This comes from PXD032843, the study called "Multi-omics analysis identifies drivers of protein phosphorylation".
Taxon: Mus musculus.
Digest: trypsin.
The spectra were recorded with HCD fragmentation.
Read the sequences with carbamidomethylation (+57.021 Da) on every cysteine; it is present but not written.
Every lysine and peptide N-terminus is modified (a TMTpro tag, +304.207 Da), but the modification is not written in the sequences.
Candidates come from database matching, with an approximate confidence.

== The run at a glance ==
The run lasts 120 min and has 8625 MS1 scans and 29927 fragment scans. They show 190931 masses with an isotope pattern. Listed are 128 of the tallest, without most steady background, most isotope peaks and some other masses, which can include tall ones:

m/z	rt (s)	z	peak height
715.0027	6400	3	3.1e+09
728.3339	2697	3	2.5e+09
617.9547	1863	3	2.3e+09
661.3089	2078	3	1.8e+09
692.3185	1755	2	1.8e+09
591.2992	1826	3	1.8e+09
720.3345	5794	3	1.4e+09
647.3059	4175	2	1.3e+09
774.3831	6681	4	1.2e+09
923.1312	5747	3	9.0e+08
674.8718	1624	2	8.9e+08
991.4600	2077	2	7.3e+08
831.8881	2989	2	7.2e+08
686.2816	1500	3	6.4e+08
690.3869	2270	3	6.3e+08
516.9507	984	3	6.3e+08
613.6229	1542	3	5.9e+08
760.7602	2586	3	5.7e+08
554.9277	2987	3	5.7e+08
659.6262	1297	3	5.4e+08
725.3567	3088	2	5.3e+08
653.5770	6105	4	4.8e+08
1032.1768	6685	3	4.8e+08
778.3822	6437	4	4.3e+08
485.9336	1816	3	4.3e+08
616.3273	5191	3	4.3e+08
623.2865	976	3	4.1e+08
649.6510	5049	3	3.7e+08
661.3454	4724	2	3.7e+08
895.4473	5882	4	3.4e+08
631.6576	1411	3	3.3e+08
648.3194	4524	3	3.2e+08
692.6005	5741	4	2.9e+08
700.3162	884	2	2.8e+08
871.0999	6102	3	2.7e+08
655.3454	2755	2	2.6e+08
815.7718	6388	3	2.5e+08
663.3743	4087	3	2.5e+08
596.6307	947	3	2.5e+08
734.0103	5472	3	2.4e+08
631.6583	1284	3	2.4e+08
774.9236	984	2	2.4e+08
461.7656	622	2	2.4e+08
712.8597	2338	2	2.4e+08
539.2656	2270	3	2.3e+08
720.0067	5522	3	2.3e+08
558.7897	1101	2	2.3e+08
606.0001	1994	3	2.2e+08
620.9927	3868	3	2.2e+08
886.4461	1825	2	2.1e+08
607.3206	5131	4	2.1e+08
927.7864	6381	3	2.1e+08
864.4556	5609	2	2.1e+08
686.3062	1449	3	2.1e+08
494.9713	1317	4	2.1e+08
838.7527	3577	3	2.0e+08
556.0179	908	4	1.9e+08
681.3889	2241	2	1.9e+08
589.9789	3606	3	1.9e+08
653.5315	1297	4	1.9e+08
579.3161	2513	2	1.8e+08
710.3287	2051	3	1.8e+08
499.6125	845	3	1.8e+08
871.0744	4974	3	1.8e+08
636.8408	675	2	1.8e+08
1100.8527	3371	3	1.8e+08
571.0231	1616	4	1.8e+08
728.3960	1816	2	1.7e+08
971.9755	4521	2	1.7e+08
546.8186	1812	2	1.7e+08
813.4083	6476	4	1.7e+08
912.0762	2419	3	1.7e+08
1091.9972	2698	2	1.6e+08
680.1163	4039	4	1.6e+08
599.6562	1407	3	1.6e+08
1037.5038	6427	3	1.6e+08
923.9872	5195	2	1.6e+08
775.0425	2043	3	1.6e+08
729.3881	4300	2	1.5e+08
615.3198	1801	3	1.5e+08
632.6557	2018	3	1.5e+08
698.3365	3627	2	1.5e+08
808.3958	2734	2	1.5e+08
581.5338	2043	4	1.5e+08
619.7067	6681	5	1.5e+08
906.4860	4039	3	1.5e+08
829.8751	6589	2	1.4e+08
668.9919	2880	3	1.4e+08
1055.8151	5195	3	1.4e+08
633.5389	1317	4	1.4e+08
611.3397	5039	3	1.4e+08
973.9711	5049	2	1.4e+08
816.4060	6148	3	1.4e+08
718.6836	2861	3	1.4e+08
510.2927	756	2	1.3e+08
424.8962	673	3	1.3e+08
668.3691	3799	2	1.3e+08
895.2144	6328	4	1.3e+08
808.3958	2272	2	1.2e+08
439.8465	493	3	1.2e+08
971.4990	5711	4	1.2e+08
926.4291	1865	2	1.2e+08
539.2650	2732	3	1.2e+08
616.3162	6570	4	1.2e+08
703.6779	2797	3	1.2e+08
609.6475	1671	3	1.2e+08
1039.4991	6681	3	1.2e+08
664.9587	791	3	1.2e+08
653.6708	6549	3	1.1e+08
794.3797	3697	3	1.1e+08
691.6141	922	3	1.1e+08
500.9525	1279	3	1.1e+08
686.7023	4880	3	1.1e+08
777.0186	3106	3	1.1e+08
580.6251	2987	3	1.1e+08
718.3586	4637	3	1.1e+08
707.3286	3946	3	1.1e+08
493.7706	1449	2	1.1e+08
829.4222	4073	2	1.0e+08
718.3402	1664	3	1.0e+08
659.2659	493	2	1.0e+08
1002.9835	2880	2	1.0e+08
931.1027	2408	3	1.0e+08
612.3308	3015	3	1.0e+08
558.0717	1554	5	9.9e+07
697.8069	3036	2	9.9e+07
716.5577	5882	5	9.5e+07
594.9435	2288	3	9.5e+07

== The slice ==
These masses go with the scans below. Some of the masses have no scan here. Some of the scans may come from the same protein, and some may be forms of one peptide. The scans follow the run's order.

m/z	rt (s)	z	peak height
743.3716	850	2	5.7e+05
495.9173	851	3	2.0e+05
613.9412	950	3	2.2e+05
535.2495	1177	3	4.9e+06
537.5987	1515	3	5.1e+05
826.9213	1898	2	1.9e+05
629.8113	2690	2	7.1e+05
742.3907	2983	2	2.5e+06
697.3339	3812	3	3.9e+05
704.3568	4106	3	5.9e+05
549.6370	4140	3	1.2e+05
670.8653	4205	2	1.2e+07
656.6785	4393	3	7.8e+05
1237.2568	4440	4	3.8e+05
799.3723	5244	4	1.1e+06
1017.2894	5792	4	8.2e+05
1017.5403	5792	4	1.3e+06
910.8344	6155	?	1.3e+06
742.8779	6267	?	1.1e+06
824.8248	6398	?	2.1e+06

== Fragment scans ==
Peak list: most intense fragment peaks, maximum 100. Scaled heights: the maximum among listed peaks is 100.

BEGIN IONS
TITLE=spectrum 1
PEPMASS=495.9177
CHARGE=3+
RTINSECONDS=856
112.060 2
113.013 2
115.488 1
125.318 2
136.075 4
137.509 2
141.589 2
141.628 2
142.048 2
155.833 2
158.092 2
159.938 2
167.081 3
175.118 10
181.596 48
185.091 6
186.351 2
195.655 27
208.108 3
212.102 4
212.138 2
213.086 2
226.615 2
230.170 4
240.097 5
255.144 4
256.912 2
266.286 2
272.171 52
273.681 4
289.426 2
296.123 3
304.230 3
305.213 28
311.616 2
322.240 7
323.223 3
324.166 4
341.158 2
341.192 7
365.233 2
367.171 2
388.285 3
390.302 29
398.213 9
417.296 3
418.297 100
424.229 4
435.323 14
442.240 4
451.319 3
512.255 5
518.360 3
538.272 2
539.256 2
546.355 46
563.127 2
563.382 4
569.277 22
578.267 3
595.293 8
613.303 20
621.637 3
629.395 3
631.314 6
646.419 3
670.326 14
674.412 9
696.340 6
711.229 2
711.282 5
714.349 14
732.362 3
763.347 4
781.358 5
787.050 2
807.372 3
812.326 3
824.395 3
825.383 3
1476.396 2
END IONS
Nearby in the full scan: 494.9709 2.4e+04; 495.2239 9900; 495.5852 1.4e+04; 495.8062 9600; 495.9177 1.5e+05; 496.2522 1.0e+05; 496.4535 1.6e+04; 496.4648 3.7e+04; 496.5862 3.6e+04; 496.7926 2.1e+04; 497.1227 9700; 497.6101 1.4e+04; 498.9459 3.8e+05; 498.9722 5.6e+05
Fragment annotation: 175.118 y1+ +R; 272.171 y2+ +P; 711.282 y6+; 812.326 y7+ +T; 418.297 b1+ +I; 546.355 b2+ +Q; 674.412 b3+ +Q; 158.092 y1-NH3+; 255.144 y2-NH3+; 341.192 y3-H3PO4+; 442.240 y4-H3PO4+; 613.303 y6-H3PO4+; 714.349 y7-H3PO4+; 390.302 a1+; 518.360 a2+; 646.419 a3+; 305.213 cleaved tag
Putative peptide: IQQTGNTS(ph)PR
Reliability: 98%
Protein: Casein kinase I isoform epsilon (Csnk1e, Q9JMK2)

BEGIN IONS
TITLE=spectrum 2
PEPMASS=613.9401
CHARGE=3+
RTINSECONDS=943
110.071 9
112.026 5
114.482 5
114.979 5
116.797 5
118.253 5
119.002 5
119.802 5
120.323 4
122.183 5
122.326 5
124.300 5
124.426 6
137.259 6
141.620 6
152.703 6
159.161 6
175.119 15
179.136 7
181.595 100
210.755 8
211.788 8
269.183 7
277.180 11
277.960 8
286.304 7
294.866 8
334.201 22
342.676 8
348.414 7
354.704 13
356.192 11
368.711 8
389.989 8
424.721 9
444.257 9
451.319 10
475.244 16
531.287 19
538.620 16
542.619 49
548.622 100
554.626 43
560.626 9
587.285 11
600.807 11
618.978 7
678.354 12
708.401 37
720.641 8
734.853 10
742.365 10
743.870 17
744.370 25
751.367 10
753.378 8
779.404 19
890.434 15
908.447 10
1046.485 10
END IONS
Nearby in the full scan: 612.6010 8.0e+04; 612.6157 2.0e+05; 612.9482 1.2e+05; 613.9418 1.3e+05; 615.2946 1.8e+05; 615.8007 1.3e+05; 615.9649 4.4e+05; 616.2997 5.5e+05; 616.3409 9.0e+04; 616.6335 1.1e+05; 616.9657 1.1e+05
Fragment annotation: 175.119 y1+ +R; 444.257 y4+ +APT; 531.287 y5+ +S; 678.354 y6+ +F; 779.404 y7+ +T; 908.447 y8+ +E; 356.192 y3-NH3+; 890.434 y8-H2O+; 334.201 b3-H3PO4++; 110.071 immonium H
Putative peptide: RHS(ph)S(ph)ETFSAPTR
Reliability: 99%
Protein: Insulin receptor substrate 1 (Irs1, P35569)

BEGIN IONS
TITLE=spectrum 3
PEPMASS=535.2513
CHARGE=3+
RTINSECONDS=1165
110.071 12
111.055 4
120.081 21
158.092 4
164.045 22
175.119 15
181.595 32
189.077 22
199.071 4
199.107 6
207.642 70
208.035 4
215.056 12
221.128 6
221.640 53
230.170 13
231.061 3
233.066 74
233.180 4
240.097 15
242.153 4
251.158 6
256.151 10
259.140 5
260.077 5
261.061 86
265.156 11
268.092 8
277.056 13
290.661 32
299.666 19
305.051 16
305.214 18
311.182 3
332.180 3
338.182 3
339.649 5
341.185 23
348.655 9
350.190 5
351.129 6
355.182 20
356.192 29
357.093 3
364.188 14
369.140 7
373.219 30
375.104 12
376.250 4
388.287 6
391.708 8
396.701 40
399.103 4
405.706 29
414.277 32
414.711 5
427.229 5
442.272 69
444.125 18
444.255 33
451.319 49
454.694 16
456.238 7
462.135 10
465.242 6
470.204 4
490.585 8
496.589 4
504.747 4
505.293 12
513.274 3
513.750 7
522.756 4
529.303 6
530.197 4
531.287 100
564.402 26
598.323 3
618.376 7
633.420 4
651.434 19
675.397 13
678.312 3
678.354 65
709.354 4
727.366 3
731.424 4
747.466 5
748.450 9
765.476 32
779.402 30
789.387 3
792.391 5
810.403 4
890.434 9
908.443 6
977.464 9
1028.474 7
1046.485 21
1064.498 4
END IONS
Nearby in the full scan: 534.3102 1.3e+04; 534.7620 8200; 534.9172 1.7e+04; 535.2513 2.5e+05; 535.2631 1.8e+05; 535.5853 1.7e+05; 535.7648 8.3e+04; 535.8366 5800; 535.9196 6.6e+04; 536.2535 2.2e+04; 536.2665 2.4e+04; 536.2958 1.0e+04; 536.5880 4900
Against scan 2, this peptide measures about 236.07 Da lighter. Shared peaks include scan 2's y1+, y4+, y5+, y6+, y7+ and y8+.
Fragment annotation: 175.119 y1+ +R; 373.219 y3+ +PT; 444.255 y4+ +A; 531.287 y5+ +S; 678.354 y6+ +F; 779.402 y7+ +T; 908.443 y8+ +E; 442.272 b1+ +H; 221.640 b1++; 529.303 b2+ +S; 265.156 b2++; 348.655 b3++ +S(ph); 158.092 y1-NH3+; 259.140 y2-NH3+; 356.192 y3-NH3+; 427.229 y4-NH3+; 513.274 y5-H2O+; 890.434 y8-H2O+; 977.464 y9-H3PO4+; 1064.498 y10-H3PO4+; 256.151 b2-H2O++; 598.323 b3-H3PO4+; 299.666 b3-H3PO4++; 339.649 b3-H2O++; 727.366 b4-H3PO4+; 364.188 b4-H3PO4++; 414.711 b5-H3PO4++; 454.694 b5-H2O++; 414.277 a1+; 110.071 immonium H; 120.081 immonium F; 305.214 cleaved tag
Putative peptide: HSS(ph)ETFSAPTR
Reliability: 99%
Protein: Insulin receptor substrate 1 (Irs1, P35569)

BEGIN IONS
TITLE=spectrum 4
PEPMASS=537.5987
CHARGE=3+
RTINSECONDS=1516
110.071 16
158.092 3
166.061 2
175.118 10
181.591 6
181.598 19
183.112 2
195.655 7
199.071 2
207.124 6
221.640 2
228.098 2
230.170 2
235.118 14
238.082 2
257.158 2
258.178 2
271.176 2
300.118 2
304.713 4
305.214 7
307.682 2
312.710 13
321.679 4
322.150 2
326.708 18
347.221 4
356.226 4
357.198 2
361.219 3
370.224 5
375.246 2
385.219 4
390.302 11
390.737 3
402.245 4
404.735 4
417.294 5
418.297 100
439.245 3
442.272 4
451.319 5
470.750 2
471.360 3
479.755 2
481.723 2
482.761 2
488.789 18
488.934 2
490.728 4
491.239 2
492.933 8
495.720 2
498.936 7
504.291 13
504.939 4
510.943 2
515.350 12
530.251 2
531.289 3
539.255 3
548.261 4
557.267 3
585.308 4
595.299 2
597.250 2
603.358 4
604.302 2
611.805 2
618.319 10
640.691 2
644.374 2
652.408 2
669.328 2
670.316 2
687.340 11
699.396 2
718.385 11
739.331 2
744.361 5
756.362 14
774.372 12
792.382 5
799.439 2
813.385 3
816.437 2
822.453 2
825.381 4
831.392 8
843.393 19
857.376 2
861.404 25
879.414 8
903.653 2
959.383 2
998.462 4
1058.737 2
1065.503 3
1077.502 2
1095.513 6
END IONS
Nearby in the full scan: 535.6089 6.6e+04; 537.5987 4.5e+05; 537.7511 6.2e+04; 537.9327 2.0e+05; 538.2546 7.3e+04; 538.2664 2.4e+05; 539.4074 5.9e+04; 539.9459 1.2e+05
Fragment annotation: 175.118 y1+ +R; 402.245 y3+ +NI; 531.289 y4+ +E; 618.319 y5+ +S; 792.382 y7+ +SS; 959.383 y8+ +S(ph); 597.250 y10++ +PH; 418.297 b1+ +I; 515.350 b2+ +P; 652.408 b3+ +H; 326.708 b3++; 158.092 y1-NH3+; 271.176 y2-NH3+; 385.219 y3-NH3+; 687.340 y6-H2O+; 774.372 y7-H2O+; 861.404 y8-H3PO4+; 998.462 y9-H3PO4+; 1095.513 y10-H3PO4+; 548.261 y10-H3PO4++; 361.219 b4-H3PO4++; 404.735 b5-H3PO4++; 390.302 a1+; 504.939 p-H3PO4+++; 207.124 PH-CO internal; 235.118 PH internal; 110.071 immonium H; 305.214 cleaved tag
Putative peptide: IPHS(ph)SSSENIR
Reliability: 65%
Other candidates: IPHSS(ph)SSENIR [15%]; IPHSSS(ph)SENIR [15%]
Too few site-determining ions to place the modification firmly.
Protein: Protein phosphatase Slingshot homolog 2 (Ssh2, Q5SW75)

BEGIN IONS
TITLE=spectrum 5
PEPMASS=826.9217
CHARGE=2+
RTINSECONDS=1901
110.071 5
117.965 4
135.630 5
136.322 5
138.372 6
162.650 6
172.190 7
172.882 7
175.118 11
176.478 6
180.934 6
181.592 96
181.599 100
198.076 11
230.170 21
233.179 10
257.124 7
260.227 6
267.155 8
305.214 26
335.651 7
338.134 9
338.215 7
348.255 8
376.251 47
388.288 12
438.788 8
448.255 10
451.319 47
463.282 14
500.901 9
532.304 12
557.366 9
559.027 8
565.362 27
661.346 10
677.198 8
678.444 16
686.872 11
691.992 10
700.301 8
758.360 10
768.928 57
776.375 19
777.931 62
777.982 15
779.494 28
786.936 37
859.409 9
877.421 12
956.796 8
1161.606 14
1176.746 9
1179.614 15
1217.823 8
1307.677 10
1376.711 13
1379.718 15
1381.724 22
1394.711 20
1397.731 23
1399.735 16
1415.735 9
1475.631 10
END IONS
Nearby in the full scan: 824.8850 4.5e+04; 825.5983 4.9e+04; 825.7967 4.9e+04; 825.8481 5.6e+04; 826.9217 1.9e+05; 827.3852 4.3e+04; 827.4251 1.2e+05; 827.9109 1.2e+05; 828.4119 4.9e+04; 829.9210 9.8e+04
Fragment annotation: 451.319 y1+ +K; 565.362 y2+ +N; 678.444 y3+ +L; 779.494 y4+ +T; 376.251 b1+ +A; 463.282 b2+ +S; 1179.614 y8-H3PO4+; 532.304 b3-H3PO4+; 661.346 b4-H3PO4+; 776.375 b5-H3PO4+; 877.421 b6-H3PO4+; 348.255 a1+; 777.931 p-H3PO4++; 305.214 cleaved tag
Putative peptide: ASS(ph)EDTLNK
Reliability: 99%
Protein: Cytospin-B (Specc1, Q5SXY1)

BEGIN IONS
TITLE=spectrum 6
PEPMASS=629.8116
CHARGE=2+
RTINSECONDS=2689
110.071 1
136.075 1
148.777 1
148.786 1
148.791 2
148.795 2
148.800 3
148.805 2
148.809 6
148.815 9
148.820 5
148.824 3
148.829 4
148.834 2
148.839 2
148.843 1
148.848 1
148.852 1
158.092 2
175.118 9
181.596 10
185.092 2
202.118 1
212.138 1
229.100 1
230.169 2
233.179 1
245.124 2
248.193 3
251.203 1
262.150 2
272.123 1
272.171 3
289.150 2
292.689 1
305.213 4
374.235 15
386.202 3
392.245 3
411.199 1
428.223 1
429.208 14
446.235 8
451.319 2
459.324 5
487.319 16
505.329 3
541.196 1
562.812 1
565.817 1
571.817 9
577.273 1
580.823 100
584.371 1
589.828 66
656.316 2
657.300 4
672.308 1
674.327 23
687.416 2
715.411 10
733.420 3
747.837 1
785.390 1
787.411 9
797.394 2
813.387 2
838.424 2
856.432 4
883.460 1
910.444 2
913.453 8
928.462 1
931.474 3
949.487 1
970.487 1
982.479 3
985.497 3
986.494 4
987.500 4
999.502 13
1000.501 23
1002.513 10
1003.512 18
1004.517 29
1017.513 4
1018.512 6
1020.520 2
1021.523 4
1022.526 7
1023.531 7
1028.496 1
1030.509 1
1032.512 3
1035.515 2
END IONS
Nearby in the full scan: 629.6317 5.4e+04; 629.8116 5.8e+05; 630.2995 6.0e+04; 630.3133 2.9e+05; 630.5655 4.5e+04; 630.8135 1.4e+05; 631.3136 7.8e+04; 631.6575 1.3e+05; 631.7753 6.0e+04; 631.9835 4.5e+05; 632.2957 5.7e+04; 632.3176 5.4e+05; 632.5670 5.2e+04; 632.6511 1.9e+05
Fragment annotation: 175.118 y1+ +R; 262.150 y2+ +S; 446.235 y4+ +PS; 577.273 y5+ +M; 674.327 y6+ +P; 787.411 y7+ +I; 813.387 b4+; 910.444 b5+ +P; 158.092 y1-NH3+; 245.124 y2-NH3+; 428.223 y4-H2O+; 429.208 y4-NH3+; 656.316 y6-H2O+; 657.300 y6-NH3+; 487.319 b2-H3PO4+; 584.371 b3-H3PO4+; 715.411 b4-H3PO4+; 785.390 a4+; 580.823 p-H3PO4++; 272.123 PSS internal; 305.213 cleaved tag
Putative peptide: S(ph)IPMPSSR
Reliability: 99%
Protein: Insulin receptor substrate 1 (Irs1, P35569)

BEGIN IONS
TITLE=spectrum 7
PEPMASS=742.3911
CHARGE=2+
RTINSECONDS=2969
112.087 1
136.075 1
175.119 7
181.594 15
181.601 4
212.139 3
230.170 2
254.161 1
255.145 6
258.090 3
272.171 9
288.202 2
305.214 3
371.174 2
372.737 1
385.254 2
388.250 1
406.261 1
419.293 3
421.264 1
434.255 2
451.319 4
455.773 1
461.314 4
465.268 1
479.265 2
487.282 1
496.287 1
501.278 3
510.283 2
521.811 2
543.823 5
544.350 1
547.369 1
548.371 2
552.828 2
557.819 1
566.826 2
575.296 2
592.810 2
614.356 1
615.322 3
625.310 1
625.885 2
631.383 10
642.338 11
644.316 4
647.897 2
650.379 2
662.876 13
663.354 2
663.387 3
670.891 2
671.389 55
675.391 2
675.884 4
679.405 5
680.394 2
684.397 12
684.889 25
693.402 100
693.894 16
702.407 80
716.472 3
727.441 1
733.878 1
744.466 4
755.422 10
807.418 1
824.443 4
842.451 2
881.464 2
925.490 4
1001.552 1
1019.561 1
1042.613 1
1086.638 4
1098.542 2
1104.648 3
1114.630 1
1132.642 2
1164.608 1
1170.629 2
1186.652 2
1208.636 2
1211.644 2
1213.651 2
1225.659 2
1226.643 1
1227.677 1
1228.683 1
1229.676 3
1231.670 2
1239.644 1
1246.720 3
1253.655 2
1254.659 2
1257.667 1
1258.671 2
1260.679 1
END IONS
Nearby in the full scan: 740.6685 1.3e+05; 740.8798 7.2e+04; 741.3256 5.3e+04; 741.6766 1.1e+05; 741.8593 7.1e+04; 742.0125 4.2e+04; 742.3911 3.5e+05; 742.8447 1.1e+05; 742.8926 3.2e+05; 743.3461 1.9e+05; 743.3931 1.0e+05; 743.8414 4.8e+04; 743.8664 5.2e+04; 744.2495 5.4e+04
Fragment annotation: 175.119 y1+ +R; 272.171 y2+ +P; 385.254 y3+ +I; 642.338 y5+ +PC; 755.422 y6+ +L; 461.314 b1+ +R; 842.451 b4+ +TS(ph)L; 254.161 y2-H2O+; 255.145 y2-NH3+; 625.310 y5-NH3+; 925.490 y8-H3PO4+; 544.350 b2-H2O+; 631.383 b3-H3PO4+; 744.466 b4-H3PO4+; 372.737 b4-H3PO4++; 421.264 b5-H3PO4++; 1001.552 b6-H3PO4+; 501.278 b6-H3PO4++; 1114.630 b7-H3PO4+; 557.819 b7-H3PO4++; 693.402 p-H3PO4++; 733.878 p-NH3++; 371.174 LPC internal; 112.087 immonium R-NH3; 305.214 cleaved tag
Putative peptide: RTS(ph)LPCIPR
Reliability: 70%
Other candidates: RT(ph)SLPCIPR [25%]
Too few site-determining ions to place the modification firmly.
Protein: cGMP-inhibited 3',5'-cyclic phosphodiesterase 3A (Pde3a, Q9Z0X4)

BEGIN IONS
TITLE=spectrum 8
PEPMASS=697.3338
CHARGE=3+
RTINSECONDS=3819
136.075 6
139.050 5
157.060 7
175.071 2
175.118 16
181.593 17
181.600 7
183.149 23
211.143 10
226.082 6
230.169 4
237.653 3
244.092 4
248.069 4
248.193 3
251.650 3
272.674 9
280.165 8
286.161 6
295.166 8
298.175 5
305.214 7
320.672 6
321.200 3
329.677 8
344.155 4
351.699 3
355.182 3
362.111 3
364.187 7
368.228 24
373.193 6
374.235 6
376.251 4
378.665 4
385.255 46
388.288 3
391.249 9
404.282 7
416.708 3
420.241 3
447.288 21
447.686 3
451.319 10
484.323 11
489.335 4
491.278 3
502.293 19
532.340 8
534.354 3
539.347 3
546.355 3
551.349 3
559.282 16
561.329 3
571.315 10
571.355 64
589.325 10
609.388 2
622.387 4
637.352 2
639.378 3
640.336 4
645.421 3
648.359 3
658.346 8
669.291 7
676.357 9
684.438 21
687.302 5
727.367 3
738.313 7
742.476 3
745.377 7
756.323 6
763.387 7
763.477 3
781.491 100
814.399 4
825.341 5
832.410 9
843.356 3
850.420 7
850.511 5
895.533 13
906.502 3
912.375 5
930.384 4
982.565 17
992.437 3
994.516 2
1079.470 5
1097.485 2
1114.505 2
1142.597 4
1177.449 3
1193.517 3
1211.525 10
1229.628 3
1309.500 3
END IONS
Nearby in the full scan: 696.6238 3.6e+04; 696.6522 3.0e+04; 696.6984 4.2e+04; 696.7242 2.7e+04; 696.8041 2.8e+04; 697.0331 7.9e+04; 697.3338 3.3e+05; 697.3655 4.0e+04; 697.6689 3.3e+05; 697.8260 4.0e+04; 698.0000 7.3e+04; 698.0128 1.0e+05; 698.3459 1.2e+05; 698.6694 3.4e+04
Fragment annotation: 175.118 y1+ +R; 385.255 y3+ +PL; 484.323 y4+ +V; 571.355 y5+ +S; 684.438 y6+ +I; 781.491 y7+ +P; 391.249 y7++; 895.533 y8+ +N; 982.565 y9+ +S; 1142.597 y10+ +C; 1229.628 y11+ +S; 687.302 b3+ +S(ph)QS; 1309.500 b9+; 368.228 y3-NH3+; 763.477 y7-H2O+; 502.293 b2-H3PO4+; 589.325 b3-H3PO4+; 669.291 b3-H2O+; 676.357 b4-H3PO4+; 756.323 b4-H2O+; 763.387 b5-H3PO4+; 843.356 b5-H2O+; 850.420 b6-H3PO4+; 930.384 b6-H2O+; 1097.485 b8-H3PO4+; 1177.449 b8-H2O+; 1211.525 b9-H3PO4+; 157.060 SS-H2O internal; 175.071 SS internal; 183.149 PI-CO internal; 211.143 PI internal; 248.069 SC internal; 280.165 PIS-H2O internal; 298.175 PIS internal; 362.111 CSN internal; 305.214 cleaved tag
Putative peptide: S(ph)QSSSSCSNPISVPLR
Reliability: 99%
Protein: Insulin receptor substrate 1 (Irs1, P35569)

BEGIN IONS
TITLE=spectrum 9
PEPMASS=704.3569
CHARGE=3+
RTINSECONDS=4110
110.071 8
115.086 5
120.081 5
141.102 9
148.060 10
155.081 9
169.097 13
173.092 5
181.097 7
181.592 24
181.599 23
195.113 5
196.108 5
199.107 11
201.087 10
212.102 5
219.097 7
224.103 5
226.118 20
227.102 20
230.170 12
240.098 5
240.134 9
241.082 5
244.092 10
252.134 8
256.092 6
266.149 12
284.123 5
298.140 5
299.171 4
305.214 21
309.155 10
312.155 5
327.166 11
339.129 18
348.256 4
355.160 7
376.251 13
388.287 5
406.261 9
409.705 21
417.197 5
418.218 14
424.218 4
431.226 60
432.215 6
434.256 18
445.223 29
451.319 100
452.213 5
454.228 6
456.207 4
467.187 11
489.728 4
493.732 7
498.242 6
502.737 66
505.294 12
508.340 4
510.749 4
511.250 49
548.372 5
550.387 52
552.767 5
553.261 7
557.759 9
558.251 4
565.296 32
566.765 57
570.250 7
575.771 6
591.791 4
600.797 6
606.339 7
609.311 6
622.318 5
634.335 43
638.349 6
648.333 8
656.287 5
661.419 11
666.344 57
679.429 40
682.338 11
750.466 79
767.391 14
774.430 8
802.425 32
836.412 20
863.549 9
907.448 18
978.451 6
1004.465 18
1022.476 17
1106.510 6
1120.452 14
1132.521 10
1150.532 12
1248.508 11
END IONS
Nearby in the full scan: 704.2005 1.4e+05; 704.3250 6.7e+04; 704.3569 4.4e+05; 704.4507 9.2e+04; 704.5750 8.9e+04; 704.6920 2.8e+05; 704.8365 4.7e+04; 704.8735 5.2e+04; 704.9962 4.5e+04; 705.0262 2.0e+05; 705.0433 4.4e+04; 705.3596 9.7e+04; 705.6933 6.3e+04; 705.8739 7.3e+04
Fragment annotation: 451.319 y1+ +K; 550.387 y2+ +V; 679.429 y3+ +E; 750.466 y4+ +A; 863.549 y5+ +I; 434.256 b1+ +E; 565.296 b2+ +M; 666.344 b3+ +T; 767.391 b4+ +T; 1120.452 b7+ +S(ph)AD; 1248.508 b8+ +Q; 661.419 y3-H2O+; 648.333 b3-H2O+; 836.412 b5-H3PO4+; 907.448 b6-H3PO4+; 1022.476 b7-H3PO4+; 1150.532 b8-H3PO4+; 406.261 a1+; 638.349 a3+; 305.214 cleaved tag
Putative peptide: EMTTS(ph)ADQIAEVK
Reliability: 98%
Protein: Protein phosphatase Slingshot homolog 2 (Ssh2, Q5SW75)

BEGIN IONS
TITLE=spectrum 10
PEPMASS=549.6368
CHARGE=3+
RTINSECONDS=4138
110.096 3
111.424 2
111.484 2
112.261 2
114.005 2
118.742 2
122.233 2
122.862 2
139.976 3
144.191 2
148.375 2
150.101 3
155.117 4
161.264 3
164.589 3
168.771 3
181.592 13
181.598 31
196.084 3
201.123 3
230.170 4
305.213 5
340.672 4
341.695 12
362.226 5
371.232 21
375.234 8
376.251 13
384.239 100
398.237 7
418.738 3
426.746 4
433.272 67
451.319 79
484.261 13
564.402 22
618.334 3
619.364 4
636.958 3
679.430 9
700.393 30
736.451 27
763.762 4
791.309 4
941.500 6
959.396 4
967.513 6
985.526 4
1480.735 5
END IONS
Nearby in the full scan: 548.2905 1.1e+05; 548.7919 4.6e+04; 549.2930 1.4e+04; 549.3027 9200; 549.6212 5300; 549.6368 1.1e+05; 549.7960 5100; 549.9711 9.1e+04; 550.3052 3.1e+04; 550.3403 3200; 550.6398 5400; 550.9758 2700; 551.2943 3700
Fragment annotation: 451.319 y1+ +K; 564.402 y2+ +I; 679.430 y3+ +D; 736.451 y4+ +G; 376.251 b1+ +A; 433.272 b2+ +G; 700.393 b5-H3PO4+; 985.526 b8-H3PO4+; 305.213 cleaved tag
Putative peptide: AGPTS(ph)LGDIK
Reliability: 65%
Other candidates: AGPT(ph)SLGDIK [35%]
Too few site-determining ions to place the modification firmly.
Protein: TRAF-type zinc finger domain-containing protein 1 (Trafd1, Q3UDK1)

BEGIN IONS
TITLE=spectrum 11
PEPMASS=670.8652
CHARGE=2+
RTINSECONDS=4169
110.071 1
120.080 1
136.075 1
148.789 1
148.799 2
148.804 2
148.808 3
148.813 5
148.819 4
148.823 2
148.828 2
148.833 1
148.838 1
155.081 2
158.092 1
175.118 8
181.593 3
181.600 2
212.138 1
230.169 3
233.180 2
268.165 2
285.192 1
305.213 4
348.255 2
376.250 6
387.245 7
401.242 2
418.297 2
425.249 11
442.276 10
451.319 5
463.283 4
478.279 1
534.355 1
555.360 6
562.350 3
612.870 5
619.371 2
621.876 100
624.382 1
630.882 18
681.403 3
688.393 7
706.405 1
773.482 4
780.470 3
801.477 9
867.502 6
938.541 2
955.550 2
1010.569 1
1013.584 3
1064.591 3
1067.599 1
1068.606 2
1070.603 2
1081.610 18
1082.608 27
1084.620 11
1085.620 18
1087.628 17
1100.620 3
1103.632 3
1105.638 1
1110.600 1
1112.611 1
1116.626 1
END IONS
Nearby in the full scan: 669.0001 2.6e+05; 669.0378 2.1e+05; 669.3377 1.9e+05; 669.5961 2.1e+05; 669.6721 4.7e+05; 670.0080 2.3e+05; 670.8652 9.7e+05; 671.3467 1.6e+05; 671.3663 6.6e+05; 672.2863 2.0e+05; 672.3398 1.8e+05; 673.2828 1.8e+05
Fragment annotation: 175.118 y1+ +R; 442.276 y4+ +PGL; 555.360 y5+ +L; 376.250 b1+ +A; 463.283 b2+ +S; 562.350 b3+ +V; 619.371 b4+ +G; 158.092 y1-NH3+; 425.249 y4-NH3+; 624.382 y6-H3PO4+; 681.403 y7-H3PO4+; 780.470 y8-H3PO4+; 867.502 y9-H3PO4+; 688.393 b5-H3PO4+; 801.477 b6-H3PO4+; 955.550 b8-H3PO4+; 348.255 a1+; 534.355 a3+; 621.876 p-H3PO4++; 155.081 PG internal; 268.165 LPG internal; 305.213 cleaved tag
Putative peptide: ASVGS(ph)LPGLR
Reliability: 99%
Protein: G-protein-signaling modulator 1 (Gpsm1, Q6IR34)

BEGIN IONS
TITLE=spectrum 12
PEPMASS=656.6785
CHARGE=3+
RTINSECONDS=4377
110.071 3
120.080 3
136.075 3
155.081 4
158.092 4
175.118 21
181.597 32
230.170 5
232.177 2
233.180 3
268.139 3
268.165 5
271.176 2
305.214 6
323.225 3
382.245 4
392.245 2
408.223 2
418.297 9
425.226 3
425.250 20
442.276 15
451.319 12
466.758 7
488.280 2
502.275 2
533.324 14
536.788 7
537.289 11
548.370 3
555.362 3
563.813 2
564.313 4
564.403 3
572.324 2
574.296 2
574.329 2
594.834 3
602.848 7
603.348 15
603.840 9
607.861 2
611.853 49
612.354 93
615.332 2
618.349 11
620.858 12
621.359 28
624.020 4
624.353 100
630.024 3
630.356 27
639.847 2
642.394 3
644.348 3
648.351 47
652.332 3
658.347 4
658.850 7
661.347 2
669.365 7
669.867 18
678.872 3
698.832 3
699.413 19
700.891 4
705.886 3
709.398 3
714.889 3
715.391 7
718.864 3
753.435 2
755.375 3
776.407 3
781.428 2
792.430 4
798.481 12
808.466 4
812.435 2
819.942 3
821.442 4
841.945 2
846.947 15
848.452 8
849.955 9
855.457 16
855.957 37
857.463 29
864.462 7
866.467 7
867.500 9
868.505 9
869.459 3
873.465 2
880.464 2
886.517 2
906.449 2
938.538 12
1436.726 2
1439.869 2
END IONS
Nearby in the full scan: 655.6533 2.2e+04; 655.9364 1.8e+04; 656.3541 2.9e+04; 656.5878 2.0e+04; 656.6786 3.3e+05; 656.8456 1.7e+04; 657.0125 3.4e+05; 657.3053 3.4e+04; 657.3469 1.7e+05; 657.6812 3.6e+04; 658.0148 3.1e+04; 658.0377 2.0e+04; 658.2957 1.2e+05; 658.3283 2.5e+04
Relative to scan 11, this peptide measures about 627.30 Da heavier. Shared peaks include that scan's y1+, y4+ and y5+.
Fragment annotation: 175.118 y1+ +R; 442.276 y4+ +PGL; 555.362 y5+ +L; 642.394 y6+ +S; 699.413 y7+ +G; 798.481 y8+ +V; 418.297 b1+ +L; 533.324 b2+ +D; 648.351 b3+ +D; 776.407 b4+ +Q; 466.758 b5++ +R; 502.275 b6++ +A; 158.092 y1-NH3+; 271.176 y2-NH3+; 425.250 y4-NH3+; 867.500 y9-H3PO4+; 938.538 y10-H3PO4+; 611.853 y12-H3PO4++; 652.332 y12-NH3++; 669.365 y13-H3PO4++; 536.788 b7-H3PO4++; 658.347 b10-H3PO4++; 714.889 b11-H3PO4++; 624.020 p-H3PO4+++; 268.165 LPG internal; 305.214 cleaved tag; 868.505 y9-H3PO4+ isotope
Putative peptide: LDDQRAS(ph)VGSLPGLR
Reliability: 99%
Protein: G-protein-signaling modulator 1 (Gpsm1, Q6IR34)

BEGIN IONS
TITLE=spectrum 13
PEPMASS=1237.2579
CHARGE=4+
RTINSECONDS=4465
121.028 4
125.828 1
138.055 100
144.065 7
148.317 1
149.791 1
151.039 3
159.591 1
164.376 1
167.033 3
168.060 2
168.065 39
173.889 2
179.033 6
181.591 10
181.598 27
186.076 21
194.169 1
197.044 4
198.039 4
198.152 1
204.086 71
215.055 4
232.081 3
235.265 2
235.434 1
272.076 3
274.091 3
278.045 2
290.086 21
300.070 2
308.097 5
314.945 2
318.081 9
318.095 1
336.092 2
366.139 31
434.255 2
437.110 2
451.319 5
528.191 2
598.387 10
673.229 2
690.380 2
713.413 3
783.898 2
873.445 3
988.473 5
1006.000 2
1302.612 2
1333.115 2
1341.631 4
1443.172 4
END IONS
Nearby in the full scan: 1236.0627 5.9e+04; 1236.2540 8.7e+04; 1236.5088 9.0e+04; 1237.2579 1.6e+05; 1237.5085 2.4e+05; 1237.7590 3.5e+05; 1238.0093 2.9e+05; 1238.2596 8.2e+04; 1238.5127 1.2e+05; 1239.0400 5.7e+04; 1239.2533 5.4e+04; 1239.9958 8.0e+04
Fragment annotation: none made
Putative peptide: not identified

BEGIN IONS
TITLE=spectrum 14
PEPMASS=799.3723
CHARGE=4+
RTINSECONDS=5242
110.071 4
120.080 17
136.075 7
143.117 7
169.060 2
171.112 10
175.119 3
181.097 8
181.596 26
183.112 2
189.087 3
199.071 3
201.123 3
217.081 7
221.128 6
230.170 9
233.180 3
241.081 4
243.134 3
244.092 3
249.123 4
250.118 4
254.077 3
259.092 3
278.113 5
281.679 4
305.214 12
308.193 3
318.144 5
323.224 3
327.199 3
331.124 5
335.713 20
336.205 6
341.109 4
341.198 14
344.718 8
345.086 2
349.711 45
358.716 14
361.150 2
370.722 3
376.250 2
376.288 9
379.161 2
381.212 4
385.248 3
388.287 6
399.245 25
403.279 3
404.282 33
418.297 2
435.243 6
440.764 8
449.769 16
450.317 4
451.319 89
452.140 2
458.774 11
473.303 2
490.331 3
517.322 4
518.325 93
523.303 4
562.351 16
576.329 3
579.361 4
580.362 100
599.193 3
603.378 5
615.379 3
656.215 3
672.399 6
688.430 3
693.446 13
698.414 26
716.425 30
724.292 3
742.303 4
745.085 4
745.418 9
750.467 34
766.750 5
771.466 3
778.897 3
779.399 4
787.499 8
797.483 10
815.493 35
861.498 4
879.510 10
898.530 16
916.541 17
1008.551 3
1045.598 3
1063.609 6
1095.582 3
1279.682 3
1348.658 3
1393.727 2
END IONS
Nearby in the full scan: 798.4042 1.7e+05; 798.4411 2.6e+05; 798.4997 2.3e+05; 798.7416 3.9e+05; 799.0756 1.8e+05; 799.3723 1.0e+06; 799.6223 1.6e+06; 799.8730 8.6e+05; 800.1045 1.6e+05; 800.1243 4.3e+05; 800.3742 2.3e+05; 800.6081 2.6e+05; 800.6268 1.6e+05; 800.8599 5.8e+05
Fragment annotation: 451.319 y1+ +K; 580.362 y2+ +E; 693.446 y3+ +L; 750.467 y4+ +G; 879.510 y5+ +E; 1008.551 y6+ +E; 1095.582 y7+ +S; 404.282 b1+ +V; 518.325 b2+ +N; 615.379 b3+ +P; 716.425 b4+ +T; 815.493 b5+ +V; 916.541 b6+ +T; 1063.609 b7+ +F; 1279.682 b9+ +SE; 1393.727 b10+ +N; 562.351 y2-H2O+; 281.679 y2-H2O++; 861.498 y5-H2O+; 698.414 b4-H2O+; 797.483 b5-H2O+; 898.530 b6-H2O+; 1045.598 b7-H2O+; 376.288 a1+; 490.331 a2+; 688.430 a4+; 787.499 a5+; 143.117 GL-CO internal; 171.112 GL internal; 183.112 TV-H2O internal; 189.087 SE-CO internal; 199.071 SE-H2O internal; 201.123 TV internal; 217.081 SE internal; 221.128 TF-CO internal; 241.081 EE-H2O internal; 243.134 LE internal; 244.092 EN internal; 249.123 TF internal; 250.118 NY-CO internal; 259.092 EE internal; 278.113 NY internal; 331.124 SEN internal; 361.150 NYT-H2O internal; 379.161 NYT internal; 120.080 immonium F; 136.075 immonium Y; 305.214 cleaved tag
Putative peptide: VNPTVTFSENYTCS(ph)DSEEGLEK
Reliability: 55%
Other candidates: VNPTVTFSENYT(ph)CSDSEEGLEK [30%]; VNPTVTFSENYTCSDS(ph)EEGLEK [5%]
Too few site-determining ions to place the modification firmly.
Protein: cGMP-inhibited 3',5'-cyclic phosphodiesterase 3A (Pde3a, Q9Z0X4)

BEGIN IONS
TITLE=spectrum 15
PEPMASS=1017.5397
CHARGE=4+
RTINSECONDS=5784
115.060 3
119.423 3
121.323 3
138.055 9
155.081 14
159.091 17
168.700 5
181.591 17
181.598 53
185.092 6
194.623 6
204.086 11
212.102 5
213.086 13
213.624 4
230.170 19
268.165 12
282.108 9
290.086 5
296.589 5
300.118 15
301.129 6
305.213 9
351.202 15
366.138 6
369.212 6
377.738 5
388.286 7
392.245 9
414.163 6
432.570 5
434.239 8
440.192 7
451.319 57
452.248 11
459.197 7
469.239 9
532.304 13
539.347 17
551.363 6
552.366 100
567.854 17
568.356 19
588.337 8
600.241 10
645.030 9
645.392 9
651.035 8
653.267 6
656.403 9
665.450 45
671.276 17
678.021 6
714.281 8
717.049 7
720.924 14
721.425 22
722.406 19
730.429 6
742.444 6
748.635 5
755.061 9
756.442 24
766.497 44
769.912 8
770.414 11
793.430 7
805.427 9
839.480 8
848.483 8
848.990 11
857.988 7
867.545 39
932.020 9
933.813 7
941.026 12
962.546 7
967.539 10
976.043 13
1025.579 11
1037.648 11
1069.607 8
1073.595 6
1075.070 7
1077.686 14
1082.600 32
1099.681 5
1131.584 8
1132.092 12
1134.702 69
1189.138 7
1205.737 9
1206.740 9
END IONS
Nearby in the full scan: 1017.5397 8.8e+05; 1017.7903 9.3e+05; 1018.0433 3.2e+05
Fragment annotation: 451.319 y1+ +K; 552.366 y2+ +T; 665.450 y3+ +L; 766.497 y4+ +T; 867.545 y5+ +T; 1037.648 y7+ +GL; 1134.702 y8+ +P; 567.854 y8++; 1205.737 y9+ +A; 392.245 b1+ +S; 588.337 b5++; 769.912 b8++ +PHE; 805.427 b9++ +A; 1131.584 b16++; 532.304 b3-H3PO4+; 645.392 b4-H3PO4+; 1077.686 b5-H3PO4+; 539.347 b5-H3PO4++; 656.403 b7-H3PO4++; 720.924 b8-H3PO4++; 756.442 b9-H3PO4++; 848.483 b11-H3PO4++; 976.043 b14-H3PO4++; 1025.579 b15-H3PO4++; 1082.600 b16-H3PO4++; 155.081 PG internal; 185.092 PS internal; 212.102 NP internal; 213.086 PD internal; 268.165 PGL internal; 282.108 PDS-H2O internal; 300.118 PDS internal; 301.129 WN internal; 369.212 PGLT internal; 414.163 NPDS internal; 459.197 SWNA internal; 469.239 PSAVN internal; 600.241 PDSWN internal; 671.276 PDSWNA internal; 159.091 immonium W; 305.213 cleaved tag; 568.356 y8++ isotope; 721.425 b8-H3PO4++ isotope; 770.414 b8++ isotope; 848.990 b11-H3PO4++ isotope; 1132.092 b16++ isotope; 1206.740 y9+ isotope
Putative peptide: SAS(ph)IKPHEAPSPSAVNPDSWNAPGLTTLTK picked at isotope +1
Reliability: 85%
Other candidates: S(ph)ASIKPHEAPSPSAVNPDSWNAPGLTTLTK picked at isotope +1 [10%]
Too few site-determining ions to place the modification firmly.
Protein: cGMP-inhibited 3',5'-cyclic phosphodiesterase 3A (Pde3a, Q9Z0X4)

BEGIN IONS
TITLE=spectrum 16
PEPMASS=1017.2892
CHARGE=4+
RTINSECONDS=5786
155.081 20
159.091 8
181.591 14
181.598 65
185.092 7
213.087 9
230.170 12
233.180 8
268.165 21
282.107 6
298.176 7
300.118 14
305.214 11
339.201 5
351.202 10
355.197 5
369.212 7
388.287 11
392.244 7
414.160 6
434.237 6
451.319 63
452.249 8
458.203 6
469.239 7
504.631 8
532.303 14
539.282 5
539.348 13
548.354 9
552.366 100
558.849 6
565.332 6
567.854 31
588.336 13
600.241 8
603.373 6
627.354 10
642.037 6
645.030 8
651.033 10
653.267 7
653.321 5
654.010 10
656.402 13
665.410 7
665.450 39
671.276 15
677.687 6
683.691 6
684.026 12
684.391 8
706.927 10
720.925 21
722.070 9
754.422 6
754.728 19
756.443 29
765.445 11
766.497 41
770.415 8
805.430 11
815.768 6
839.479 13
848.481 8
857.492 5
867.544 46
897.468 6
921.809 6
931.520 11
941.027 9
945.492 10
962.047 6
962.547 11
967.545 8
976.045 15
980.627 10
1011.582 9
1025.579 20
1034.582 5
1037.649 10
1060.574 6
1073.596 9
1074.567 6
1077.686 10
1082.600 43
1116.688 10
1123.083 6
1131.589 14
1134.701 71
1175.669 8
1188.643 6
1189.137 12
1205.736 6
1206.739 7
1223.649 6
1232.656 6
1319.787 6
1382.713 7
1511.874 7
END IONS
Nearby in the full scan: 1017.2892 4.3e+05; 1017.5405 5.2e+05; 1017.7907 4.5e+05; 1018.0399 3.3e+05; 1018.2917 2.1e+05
Fragment annotation: 451.319 y1+ +K; 552.366 y2+ +T; 665.450 y3+ +L; 766.497 y4+ +T; 867.544 y5+ +T; 980.627 y6+ +L; 1037.649 y7+ +G; 1134.701 y8+ +P; 567.854 y8++; 1205.736 y9+ +A; 603.373 y9++; 1319.787 y10+ +N; 392.244 b1+ +S; 1175.669 b5+; 588.336 b5++; 805.430 b9++; 897.468 b11++ +PS; 683.691 b14+++ +PSA; 1074.567 b15++ +V; 1131.589 b16++ +N; 754.728 b16+++; 1116.688 y8-H2O+; 558.849 y8-H2O++; 532.303 b3-H3PO4+; 1077.686 b5-H3PO4+; 539.348 b5-H3PO4++; 656.402 b7-H3PO4++; 720.925 b8-H3PO4++; 1511.874 b9-H3PO4+; 756.443 b9-H3PO4++; 848.481 b11-H3PO4++; 976.045 b14-H3PO4++; 1025.579 b15-H3PO4++; 1082.600 b16-H3PO4++; 1123.083 b16-NH3++; 1188.643 b18-H3PO4++; 155.081 PG internal; 185.092 PS internal; 213.087 PD internal; 268.165 PGL internal; 282.107 PDS-H2O internal; 300.118 PDS internal; 339.201 APGL internal; 355.197 PSAV internal; 369.212 PGLT internal; 414.160 NPDS internal; 469.239 PSAVN internal; 539.282 PSPSAV internal; 600.241 PDSWN internal; 671.276 PDSWNA internal; 159.091 immonium W; 305.214 cleaved tag; 684.026 b14+++ isotope; 1189.137 b18-H3PO4++ isotope; 1206.739 y9+ isotope
Putative peptide: SAS(ph)IKPHEAPSPSAVNPDSWNAPGLTTLTK
Reliability: 90%
Other candidates: S(ph)ASIKPHEAPSPSAVNPDSWNAPGLTTLTK [10%]
Too few site-determining ions to place the modification firmly.
Protein: cGMP-inhibited 3',5'-cyclic phosphodiesterase 3A (Pde3a, Q9Z0X4)

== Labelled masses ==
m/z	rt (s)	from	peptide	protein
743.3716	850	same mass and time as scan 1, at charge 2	IQQTGNTS(ph)PR	Csnk1e
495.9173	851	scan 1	IQQTGNTS(ph)PR	Csnk1e
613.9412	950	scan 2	RHS(ph)S(ph)ETFSAPTR	Irs1
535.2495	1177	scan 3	HSS(ph)ETFSAPTR	Irs1
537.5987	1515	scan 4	IPHS(ph)SSSENIR (site uncertain)	Ssh2
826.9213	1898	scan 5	ASS(ph)EDTLNK	Specc1
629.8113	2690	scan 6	S(ph)IPMPSSR	Irs1
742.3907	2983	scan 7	RTS(ph)LPCIPR (site uncertain)	Pde3a
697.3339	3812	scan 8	S(ph)QSSSSCSNPISVPLR	Irs1
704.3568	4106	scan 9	EMTTS(ph)ADQIAEVK	Ssh2
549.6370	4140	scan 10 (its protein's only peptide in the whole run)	AGPTS(ph)LGDIK (site uncertain)	Trafd1 (rests on one peptide)
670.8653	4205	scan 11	ASVGS(ph)LPGLR	Gpsm1
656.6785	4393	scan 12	LDDQRAS(ph)VGSLPGLR	Gpsm1
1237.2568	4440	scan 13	unknown	-
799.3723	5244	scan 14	VNPTVTFSENYTCS(ph)DSEEGLEK (site uncertain)	Pde3a
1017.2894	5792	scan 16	SAS(ph)IKPHEAPSPSAVNPDSWNAPGLTTLTK (site uncertain)	Pde3a
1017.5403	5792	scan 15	SAS(ph)IKPHEAPSPSAVNPDSWNAPGLTTLTK picked at isotope +1 (site uncertain)	Pde3a
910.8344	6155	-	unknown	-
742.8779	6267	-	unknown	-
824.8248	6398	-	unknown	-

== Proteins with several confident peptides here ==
- Scans 2, 3, 6 and 8: 4 peptides of Insulin receptor substrate 1 (Irs1, P35569). These scans cover residues 265-280, 369-376 and 1094-1105 of its 1233 residues.
- Scans 4 and 9: 2 peptides of Protein phosphatase Slingshot homolog 2 (Ssh2, Q5SW75). These scans cover residues 483-495 and 1212-1222 of its 1423 residues.
- Scans 7, 14, 15 and 16: 3 peptides of cGMP-inhibited 3',5'-cyclic phosphodiesterase 3A (Pde3a, Q9Z0X4). These scans cover residues 308-316, 392-413 and 460-489 of its 1141 residues.
- Scans 11 and 12: 2 peptides of G-protein-signaling modulator 1 (Gpsm1, Q6IR34). These scans cover residues 561-575 of its 673 residues.